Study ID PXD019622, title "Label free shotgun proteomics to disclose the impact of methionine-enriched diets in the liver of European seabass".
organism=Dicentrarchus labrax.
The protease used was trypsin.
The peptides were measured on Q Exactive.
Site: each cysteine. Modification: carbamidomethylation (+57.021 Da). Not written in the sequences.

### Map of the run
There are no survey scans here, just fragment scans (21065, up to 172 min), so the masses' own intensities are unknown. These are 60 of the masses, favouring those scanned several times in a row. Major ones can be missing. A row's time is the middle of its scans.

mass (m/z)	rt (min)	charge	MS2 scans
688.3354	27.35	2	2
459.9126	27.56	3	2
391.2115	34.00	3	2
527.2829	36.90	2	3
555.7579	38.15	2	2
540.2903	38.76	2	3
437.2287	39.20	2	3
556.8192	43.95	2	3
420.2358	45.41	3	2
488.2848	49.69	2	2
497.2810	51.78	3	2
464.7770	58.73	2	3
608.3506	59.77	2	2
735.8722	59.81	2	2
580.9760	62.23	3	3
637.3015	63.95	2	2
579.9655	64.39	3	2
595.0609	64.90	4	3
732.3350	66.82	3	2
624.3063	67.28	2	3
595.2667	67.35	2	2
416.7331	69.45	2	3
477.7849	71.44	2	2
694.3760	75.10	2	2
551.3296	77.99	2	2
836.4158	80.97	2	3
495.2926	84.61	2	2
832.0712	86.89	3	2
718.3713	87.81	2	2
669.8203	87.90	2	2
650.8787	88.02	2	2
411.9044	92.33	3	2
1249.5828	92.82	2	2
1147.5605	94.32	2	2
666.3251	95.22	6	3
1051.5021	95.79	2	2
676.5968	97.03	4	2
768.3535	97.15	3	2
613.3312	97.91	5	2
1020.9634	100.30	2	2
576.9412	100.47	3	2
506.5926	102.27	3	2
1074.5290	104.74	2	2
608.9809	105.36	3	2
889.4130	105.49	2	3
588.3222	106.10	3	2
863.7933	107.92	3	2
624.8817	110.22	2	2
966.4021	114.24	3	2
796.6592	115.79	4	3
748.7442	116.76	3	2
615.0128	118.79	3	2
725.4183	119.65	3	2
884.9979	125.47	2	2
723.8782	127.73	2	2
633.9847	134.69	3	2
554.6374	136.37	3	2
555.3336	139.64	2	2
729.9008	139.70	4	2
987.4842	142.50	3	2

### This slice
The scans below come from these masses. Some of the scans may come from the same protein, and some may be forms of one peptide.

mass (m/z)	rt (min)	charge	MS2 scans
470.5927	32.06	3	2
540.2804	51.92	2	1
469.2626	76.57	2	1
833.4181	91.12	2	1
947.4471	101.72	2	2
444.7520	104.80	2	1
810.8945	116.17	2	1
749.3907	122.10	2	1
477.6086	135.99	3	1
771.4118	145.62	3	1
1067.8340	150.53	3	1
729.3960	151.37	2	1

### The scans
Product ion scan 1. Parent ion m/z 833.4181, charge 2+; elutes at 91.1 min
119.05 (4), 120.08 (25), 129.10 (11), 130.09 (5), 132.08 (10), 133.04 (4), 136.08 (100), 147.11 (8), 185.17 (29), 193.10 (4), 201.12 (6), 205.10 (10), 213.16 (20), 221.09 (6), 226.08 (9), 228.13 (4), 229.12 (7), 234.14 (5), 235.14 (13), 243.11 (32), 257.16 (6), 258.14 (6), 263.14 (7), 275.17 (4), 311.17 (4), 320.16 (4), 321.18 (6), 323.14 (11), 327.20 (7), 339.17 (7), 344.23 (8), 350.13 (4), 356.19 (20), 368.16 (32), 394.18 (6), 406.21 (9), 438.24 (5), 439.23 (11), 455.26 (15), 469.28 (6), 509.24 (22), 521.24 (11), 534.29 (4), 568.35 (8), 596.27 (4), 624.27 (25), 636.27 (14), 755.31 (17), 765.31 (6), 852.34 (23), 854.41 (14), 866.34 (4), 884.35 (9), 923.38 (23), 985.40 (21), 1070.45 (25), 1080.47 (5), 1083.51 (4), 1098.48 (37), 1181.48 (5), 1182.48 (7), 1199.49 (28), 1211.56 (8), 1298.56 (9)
Annotation:
147.11	y1 +K
234.14	y2 +S
321.18	y3 +S
509.24	y5 +GM
624.27	y6 +D
755.31	y7 +M
884.35	y8 +E
985.40	y9 +T
1098.48	y10 +L
1211.56	y11 +I
213.16	b2 +VI
327.20	b3 +N
455.26	b4 +Q
568.35	b5 +I
129.10	y1-H2O
130.09	y1-NH3
866.34	y8-H2O
1080.47	y10-H2O
438.24	b4-NH3
185.17	a2
356.19	internal INQ
469.28	internal INQI
Likeliest peptide: VINQILTEMDGMSSK
ID confidence: high, 90%
Other candidates: -

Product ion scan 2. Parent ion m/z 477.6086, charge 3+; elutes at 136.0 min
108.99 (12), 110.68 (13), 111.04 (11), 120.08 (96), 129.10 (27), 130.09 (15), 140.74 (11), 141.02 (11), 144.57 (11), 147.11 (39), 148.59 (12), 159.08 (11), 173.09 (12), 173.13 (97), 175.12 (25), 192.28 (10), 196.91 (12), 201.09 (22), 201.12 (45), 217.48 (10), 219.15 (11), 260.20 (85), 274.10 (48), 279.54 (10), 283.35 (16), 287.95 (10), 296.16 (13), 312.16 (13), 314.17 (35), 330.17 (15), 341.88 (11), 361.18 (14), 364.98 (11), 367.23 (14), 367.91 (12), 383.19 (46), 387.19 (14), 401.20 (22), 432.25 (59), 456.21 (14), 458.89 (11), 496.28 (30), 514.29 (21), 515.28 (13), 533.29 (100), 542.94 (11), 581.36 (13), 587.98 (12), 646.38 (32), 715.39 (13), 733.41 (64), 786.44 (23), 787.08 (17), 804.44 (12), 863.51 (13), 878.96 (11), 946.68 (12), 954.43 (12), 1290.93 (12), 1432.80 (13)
Annotation:
147.11	y1 +K
260.20	y2 +L
432.25	y4 +GD
533.29	y5 +T
646.38	y6 +L
733.41	y7 +S
804.44	y8 +A
201.12	b2 +LS
514.29	b5 +IEA
129.10	y1-H2O
130.09	y1-NH3
515.28	y5-H2O
786.44	y8-H2O
496.28	b5-H2O
173.13	a2
159.08	internal AS
173.09	internal EA-CO
201.09	internal EA
274.10	internal TGD
296.16	internal IEA-H2O
312.16	internal SIE-H2O
314.17	internal IEA
330.17	internal SIE
387.19	internal LTGD
401.20	internal SIEA
Likeliest peptide: LSIEALASLTGDLK
ID confidence: high, 95%
Other candidates: -

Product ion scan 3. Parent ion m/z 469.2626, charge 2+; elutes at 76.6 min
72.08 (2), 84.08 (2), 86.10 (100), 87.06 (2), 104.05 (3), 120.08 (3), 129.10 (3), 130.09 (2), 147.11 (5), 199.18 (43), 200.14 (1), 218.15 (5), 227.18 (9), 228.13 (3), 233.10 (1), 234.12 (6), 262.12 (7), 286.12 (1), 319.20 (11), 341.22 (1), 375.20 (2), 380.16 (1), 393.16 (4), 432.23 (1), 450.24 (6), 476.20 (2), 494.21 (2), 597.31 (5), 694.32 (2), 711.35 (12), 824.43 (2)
Annotation:
147.11	y1 +K
218.15	y2 +A
319.20	y3 +T
450.24	y4 +M
597.31	y5 +F
711.35	y6 +N
824.43	y7 +L
227.18	b2 +LL
341.22	b3 +N
129.10	y1-H2O
130.09	y1-NH3
200.14	y2-H2O
432.23	y4-H2O
694.32	y6-NH3
199.18	a2
228.13	internal LN
233.10	internal MT
234.12	internal NF-CO
262.12	internal NF
375.20	internal LNF
380.16	internal FMT
393.16	internal NFM
494.21	internal NFMT
84.08	immonium K-NH3
86.10	immonium L/I
87.06	immonium N
104.05	immonium M
120.08	immonium F
Likeliest peptide: LLNFMTAK
ID confidence: very high, 99%
Other candidates: -

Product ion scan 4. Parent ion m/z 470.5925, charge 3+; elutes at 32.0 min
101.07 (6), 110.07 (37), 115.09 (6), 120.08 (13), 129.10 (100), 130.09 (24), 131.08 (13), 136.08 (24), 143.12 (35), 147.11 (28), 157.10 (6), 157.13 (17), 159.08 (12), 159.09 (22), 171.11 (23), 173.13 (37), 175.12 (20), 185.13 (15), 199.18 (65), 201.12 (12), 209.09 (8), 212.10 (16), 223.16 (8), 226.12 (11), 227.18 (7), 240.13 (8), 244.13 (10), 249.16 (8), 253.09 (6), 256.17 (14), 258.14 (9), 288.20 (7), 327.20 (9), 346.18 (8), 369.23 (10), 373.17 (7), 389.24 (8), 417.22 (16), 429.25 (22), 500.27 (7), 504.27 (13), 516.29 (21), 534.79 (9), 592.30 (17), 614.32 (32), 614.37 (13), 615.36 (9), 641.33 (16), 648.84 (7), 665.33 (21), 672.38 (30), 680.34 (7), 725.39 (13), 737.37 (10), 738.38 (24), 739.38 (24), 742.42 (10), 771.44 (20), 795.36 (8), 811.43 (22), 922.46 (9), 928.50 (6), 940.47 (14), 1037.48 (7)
Annotation:
147.11	y1 +K
389.24	y3 +LE
504.27	y4 +D
641.33	y5 +H
811.43	y7 +GI
940.47	y8 +E
534.79	y9²⁺ +K
592.30	y10²⁺ +D
648.84	y11²⁺ +I
227.18	b2 +LI
129.10	y1-H2O
130.09	y1-NH3
258.14	y2-H2O
922.46	y8-H2O
199.18	a2
373.17	internal DKE
110.07	immonium H
Likeliest peptide: LIDKEGIHDLEK
ID confidence: very high, 99%
Other candidates: -

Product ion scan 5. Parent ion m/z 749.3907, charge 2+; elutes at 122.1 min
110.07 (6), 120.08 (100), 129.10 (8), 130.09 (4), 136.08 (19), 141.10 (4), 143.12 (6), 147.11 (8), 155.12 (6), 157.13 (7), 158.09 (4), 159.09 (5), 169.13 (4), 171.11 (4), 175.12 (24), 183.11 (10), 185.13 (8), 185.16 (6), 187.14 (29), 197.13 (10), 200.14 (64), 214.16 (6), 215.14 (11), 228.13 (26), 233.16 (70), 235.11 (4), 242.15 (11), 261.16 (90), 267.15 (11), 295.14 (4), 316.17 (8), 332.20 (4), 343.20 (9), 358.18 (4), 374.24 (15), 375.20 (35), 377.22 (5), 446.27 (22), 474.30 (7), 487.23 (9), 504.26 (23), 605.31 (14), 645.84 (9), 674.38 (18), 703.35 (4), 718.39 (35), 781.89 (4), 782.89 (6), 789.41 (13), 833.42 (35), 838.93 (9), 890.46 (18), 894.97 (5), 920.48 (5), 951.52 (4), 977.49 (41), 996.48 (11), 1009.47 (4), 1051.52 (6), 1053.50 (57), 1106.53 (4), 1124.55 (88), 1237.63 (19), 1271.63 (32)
Annotation:
175.12	y1 +R
504.26	y4 +PTM
605.31	y5 +T
718.39	y6 +L
833.42	y7 +D
996.48	y8 +Y
1053.50	y9 +G
1124.55	y10 +A
1237.63	y11 +L
261.16	b2 +LF
374.24	b3 +L
158.09	y1-NH3
487.23	y4-NH3
1106.53	y10-H2O
233.16	a2
157.13	internal LA-CO
185.13	internal LA
187.14	internal LT-CO
197.13	internal LT-H2O
215.14	internal LT
242.15	internal LAG
332.20	internal FLA
120.08	immonium F
136.08	immonium Y
Likeliest peptide: LFLAGYDLTPTMR
ID confidence: very high, 99%
Other candidates: -

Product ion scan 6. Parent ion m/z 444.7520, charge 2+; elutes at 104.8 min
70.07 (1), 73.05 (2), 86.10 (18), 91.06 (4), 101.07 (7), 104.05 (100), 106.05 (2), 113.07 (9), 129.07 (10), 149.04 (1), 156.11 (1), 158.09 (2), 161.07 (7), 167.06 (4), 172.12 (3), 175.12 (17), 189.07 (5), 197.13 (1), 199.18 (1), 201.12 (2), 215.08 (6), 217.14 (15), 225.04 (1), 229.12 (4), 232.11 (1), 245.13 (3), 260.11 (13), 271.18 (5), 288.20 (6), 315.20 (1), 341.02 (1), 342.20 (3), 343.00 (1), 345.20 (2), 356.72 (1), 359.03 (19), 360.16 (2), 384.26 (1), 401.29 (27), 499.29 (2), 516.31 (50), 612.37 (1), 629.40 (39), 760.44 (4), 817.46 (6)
Annotation:
175.12	y1 +R
288.20	y2 +L
401.29	y3 +L
516.31	y4 +D
629.40	y5 +L
315.20	y5²⁺
760.44	y6 +M
817.46	y7 +G
129.07	b2 +AG
260.11	b3 +M
158.09	y1-NH3
271.18	y2-NH3
384.26	y3-NH3
499.29	y4-NH3
612.37	y5-NH3
101.07	a2
232.11	a3
161.07	internal GM-CO
189.07	internal GM
201.12	internal LD-CO
217.14	internal ML-CO
229.12	internal LD
245.13	internal ML
342.20	internal LDL
360.16	internal MLD
86.10	immonium L/I
104.05	immonium M
Likeliest peptide: AGMLDLLR
ID confidence: very high, 99%
Other candidates: -

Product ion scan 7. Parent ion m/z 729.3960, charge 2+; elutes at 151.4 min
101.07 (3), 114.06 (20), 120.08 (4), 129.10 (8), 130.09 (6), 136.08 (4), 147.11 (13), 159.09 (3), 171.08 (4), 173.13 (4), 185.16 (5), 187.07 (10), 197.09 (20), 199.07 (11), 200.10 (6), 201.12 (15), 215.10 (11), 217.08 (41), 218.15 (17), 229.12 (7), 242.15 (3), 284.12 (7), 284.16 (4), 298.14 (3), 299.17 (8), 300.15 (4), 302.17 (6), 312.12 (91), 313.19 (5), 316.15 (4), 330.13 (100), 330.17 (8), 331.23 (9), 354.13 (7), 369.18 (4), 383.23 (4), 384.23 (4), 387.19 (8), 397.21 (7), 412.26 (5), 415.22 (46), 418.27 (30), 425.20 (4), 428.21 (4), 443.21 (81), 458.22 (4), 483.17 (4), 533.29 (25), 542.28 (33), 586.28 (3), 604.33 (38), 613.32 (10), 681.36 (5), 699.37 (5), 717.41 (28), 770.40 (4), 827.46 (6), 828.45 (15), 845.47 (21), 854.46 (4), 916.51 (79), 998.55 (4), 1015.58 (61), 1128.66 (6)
Annotation:
147.11	y1 +K
218.15	y2 +A
331.23	y3 +L
418.27	y4 +S
533.29	y5 +D
604.33	y6 +A
717.41	y7 +L
845.47	y8 +Q
916.51	y9 +A
1015.58	y10 +V
1128.66	y11 +I
114.06	b1 +[Acetyl]-A
215.10	b2 +T
330.13	b3 +D
443.21	b4 +I
542.28	b5 +V
613.32	b6 +A
854.46	b8 +QL
129.10	y1-H2O
130.09	y1-NH3
201.12	y2-NH3
827.46	y8-H2O
828.45	y8-NH3
998.55	y10-NH3
197.09	b2-H2O
312.12	b3-H2O
425.20	b4-H2O
415.22	a4
187.07	internal AD
199.07	internal TD-H2O
200.10	internal AQ
217.08	internal TD
229.12	internal DI
242.15	internal QL
298.14	internal DSL-H2O
299.17	internal VAQ
300.15	internal LAD
313.19	internal AQL
316.15	internal DSL
330.17	internal TDI
384.23	internal AQLA
387.19	internal LADS
412.26	internal IVAQ
428.21	internal QLAD
101.07	immonium Q
Likeliest peptide: [Acetyl]-ATDIVAQLADSLAK
ID confidence: very high, 99%
Other candidates: -

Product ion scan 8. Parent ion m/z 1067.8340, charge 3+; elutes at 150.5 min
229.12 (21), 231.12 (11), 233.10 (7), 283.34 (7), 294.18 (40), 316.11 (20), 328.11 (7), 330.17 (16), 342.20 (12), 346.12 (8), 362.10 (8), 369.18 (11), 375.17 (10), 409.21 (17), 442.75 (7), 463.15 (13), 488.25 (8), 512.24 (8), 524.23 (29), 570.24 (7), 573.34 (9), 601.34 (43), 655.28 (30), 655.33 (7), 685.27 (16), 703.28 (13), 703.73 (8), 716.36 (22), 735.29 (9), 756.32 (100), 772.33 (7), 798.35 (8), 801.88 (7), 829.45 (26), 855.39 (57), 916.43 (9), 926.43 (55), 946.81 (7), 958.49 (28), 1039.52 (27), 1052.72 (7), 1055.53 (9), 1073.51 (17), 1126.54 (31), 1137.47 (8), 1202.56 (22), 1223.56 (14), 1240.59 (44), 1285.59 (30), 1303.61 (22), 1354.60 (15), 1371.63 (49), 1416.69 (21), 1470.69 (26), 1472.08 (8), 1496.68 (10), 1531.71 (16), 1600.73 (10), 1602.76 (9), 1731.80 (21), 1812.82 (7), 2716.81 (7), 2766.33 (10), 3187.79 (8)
Annotation:
294.18	y2 +FK
409.21	y3 +D
524.23	y4 +D
655.28	y5 +M
756.32	y6 +T
855.39	y7 +V
926.43	y8 +A
1039.52	y9 +L
1126.54	y10 +S
1240.59	y11 +N
1371.63	y12 +M
1470.69	y13 +V
375.17	b3 +KMD
488.25	b4 +L
601.34	b5 +I
716.36	b6 +D
829.45	b7 +L
958.49	b8 +E
1073.51	b9 +D
1202.56	b10 +E
1303.61	b11 +T
1416.69	b12 +I
1531.71	b13 +D
1602.76	b14 +A
801.88	b14²⁺
1731.80	b15 +E
1223.56	y11-NH3
1354.60	y12-NH3
1285.59	b11-H2O
573.34	a5
229.12	internal DL
231.12	internal VM
233.10	internal TM
316.11	internal DAE
328.11	internal DET-H2O
330.17	internal TID
342.20	internal DLI
346.12	internal DET
362.10	internal MDD
463.15	internal TMDD
Likeliest peptide: KMDLIDLEDETIDAEVMNSLAVTMDDFK
ID confidence: very high, 99%
Other candidates: -

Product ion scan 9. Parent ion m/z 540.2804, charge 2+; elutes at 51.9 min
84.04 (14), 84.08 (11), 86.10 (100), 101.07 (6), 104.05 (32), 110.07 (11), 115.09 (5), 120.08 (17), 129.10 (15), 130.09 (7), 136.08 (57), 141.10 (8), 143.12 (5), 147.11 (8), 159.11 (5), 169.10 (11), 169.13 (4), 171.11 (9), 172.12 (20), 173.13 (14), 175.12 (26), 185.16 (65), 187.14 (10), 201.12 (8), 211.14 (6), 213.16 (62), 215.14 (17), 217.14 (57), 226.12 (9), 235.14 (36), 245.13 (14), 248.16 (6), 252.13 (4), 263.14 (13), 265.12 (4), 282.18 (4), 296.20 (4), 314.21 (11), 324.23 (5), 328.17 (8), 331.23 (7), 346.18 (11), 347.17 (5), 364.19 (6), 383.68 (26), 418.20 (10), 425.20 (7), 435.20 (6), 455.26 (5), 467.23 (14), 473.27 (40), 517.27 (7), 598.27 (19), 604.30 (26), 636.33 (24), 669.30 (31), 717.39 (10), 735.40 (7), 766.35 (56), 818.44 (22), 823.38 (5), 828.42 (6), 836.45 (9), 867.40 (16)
Annotation:
175.12	y1 +R
467.23	y3 +YE
598.27	y4 +M
669.30	y5 +A
766.35	y6 +P
383.68	y6²⁺
867.40	y7 +T
213.16	b2 +VL
314.21	b3 +T
425.20	y7-H2O²⁺
296.20	b3-H2O
185.16	a2
141.10	internal PA-CO
169.10	internal PA
187.14	internal LT-CO
215.14	internal LT
84.04	immonium E-H2O
86.10	immonium L/I
104.05	immonium M
136.08	immonium Y
Likeliest peptide: VLTPAMYER
ID confidence: very high, 99%
Other candidates: -

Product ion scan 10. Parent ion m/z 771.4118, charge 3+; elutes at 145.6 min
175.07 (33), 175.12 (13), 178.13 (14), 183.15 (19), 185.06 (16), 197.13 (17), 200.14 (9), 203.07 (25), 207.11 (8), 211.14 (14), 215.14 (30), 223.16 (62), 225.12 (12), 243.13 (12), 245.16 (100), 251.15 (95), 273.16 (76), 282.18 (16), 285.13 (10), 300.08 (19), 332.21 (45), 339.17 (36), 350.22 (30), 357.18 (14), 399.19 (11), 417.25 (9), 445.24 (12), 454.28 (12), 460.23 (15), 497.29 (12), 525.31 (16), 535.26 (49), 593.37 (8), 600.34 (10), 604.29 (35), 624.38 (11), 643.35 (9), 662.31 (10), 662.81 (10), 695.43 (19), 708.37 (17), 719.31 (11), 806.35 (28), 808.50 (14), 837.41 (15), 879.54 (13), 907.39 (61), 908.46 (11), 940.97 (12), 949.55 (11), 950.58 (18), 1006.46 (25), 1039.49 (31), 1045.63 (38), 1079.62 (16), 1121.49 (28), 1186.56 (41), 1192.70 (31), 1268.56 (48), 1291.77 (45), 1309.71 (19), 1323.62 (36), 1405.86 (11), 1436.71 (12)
Annotation:
454.28	y4
525.31	y5 +A
624.38	y6 +V
808.50	y8 +LA
879.54	y9 +A
950.58	y10 +A
1079.62	y11 +E
1309.71	y13 +TE
243.13	b2 +EL
357.18	b3 +N
225.12	b2-H2O
339.17	b3-H2O
215.14	a2
Likeliest peptide: ELNLSFGEITEEAALAVAHAVK
ID confidence: very high, 99%
Other candidates: -

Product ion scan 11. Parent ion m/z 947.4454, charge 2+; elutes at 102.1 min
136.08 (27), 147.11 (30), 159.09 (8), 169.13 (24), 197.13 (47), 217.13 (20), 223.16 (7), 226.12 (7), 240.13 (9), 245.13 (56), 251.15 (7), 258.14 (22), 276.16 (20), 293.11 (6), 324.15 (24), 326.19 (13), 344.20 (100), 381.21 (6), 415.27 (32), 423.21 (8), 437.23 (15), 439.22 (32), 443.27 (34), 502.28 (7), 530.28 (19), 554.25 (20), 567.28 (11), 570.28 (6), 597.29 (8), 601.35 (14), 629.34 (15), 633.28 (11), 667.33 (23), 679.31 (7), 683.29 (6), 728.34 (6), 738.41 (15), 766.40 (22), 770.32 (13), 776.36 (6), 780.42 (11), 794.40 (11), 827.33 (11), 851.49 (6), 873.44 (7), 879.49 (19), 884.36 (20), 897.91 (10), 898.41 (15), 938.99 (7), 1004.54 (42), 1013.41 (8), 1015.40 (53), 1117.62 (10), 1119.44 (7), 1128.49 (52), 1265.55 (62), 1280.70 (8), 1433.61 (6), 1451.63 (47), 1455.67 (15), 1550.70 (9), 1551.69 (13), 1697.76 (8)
Annotation:
147.11	y1 +K
276.16	y2 +E
439.22	y3 +Y
554.25	y4 +D
683.29	y5 +E
770.32	y6 +S
884.36	y7 +N
1015.40	y8 +M
1128.49	y9 +I
1265.55	y10 +H
633.28	y10²⁺
1451.63	y11 +W
1550.70	y12 +V
1697.76	y13 +F
897.91	y14²⁺ +P
197.13	b2 +VP
344.20	b3 +F
443.27	b4 +V
629.34	b5 +W
766.40	b6 +H
879.49	b7 +I
1455.67	b12
728.34	b12²⁺
258.14	y2-H2O
1433.61	y11-H2O
326.19	b3-H2O
169.13	a2
415.27	a4
601.35	a5
738.41	a6
851.49	a7
217.13	internal PF-CO
223.16	internal HI-CO
245.13	internal PF
251.15	internal HI
293.11	internal YE
324.15	internal WH
423.21	internal VWH
437.23	internal WHI
530.28	internal PFVW
570.28	internal FVWH
667.33	internal PFVWH
780.42	internal PFVWHI
136.08	immonium Y
159.09	immonium W
898.41	y14²⁺ iso1
1551.69	y12 iso1
Likeliest peptide: VPFVWHIMNSEDYEK
ID confidence: very high, 99%
Other candidates: -
Probable co-eluting peptide: QLDKEYLPIGGLGEFSK [z=2] - y3 381.21, y5 567.28, y8 794.40, y10 1004.54, y11 1117.62, y12 1280.70

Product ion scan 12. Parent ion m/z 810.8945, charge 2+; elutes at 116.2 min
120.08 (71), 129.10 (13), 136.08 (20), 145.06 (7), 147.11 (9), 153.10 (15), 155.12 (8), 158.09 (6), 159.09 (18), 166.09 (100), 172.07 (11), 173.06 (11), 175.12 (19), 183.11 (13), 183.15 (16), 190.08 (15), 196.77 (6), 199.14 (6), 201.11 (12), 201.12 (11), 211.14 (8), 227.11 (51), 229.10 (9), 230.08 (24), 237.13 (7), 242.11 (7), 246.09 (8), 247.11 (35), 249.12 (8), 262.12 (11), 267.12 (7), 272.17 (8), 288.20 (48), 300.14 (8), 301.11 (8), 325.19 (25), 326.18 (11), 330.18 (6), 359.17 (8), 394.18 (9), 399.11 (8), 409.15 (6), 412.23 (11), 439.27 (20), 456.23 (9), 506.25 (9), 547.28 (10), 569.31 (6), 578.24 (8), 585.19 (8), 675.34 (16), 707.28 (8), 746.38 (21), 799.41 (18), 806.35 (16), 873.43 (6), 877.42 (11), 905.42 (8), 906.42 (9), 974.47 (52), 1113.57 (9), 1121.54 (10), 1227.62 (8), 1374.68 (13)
Annotation:
227.11	y2 +HA
326.18	y3 +V
439.27	y4 +L
799.41	y7 +SCI
1113.57	y10 +SNL
1227.62	y11 +N
1374.68	y12 +F
247.11	b2 +VM[Oxidation]
394.18	b3 +F
183.11	b2-CH4SO
229.10	b2-H2O
330.18	b3-CH4SO
409.15	internal M[Oxidation]FN
120.08	immonium F
Likeliest peptide: VM[Oxidation]FNSNLSCILVHA
ID confidence: very high, 99%
Other candidates: -

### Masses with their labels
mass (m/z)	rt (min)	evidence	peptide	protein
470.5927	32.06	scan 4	LIDKEGIHDLEK	beta 2
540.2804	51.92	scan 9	VLTPAMYER	CKB
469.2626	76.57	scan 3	LLNFMTAK	Histamine N-methyltransferase (A0A8C4NUR8)
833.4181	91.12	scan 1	VINQILTEMDGMSSK	vcp
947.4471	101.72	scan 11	VPFVWHIMNSEDYEK	Histamine N-methyltransferase (A0A8C4NUR8)
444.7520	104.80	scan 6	AGMLDLLR	Histamine N-methyltransferase (A0A8C4NUR8)
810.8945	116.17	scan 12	VM[Oxidation]FNSNLSCILVHA	Histamine N-methyltransferase (A0A8C4NUR8)
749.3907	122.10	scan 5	LFLAGYDLTPTMR	VPS26, retromer complex component B (A0A8P4GUD3)
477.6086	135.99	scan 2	LSIEALASLTGDLK	CKB
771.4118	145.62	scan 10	ELNLSFGEITEEAALAVAHAVK	rangap1a
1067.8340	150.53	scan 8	KMDLIDLEDETIDAEVMNSLAVTMDDFK	vcp
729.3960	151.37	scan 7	[Acetyl]-ATDIVAQLADSLAK	rangap1a

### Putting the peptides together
- Scans 1 and 8: 2 peptides of Transitional endoplasmic reticulum ATPase (vcp, A0A8C4HW56). These scans cover residues 439-466 and 613-627 of its 819 residues.
- Scans 2 and 9: 2 peptides of creatine kinase (CKB, A0A8C4EF99). These scans cover residues 99-107 and 223-236 of its 447 residues.
- Scans 3, 6, 11 and 12: 4 peptides of Histamine N-methyltransferase (LOC127366064, A0A8C4NUR8). These scans cover residues 110-124, 239-246, 259-266 and 277-290 of its 290 residues.
- Scans 7 and 10: 2 peptides of Ran GTPase-activating protein 1 (rangap1a, A0A8C4EG37). These scans cover residues 2-15 and 297-318 of its 590 residues.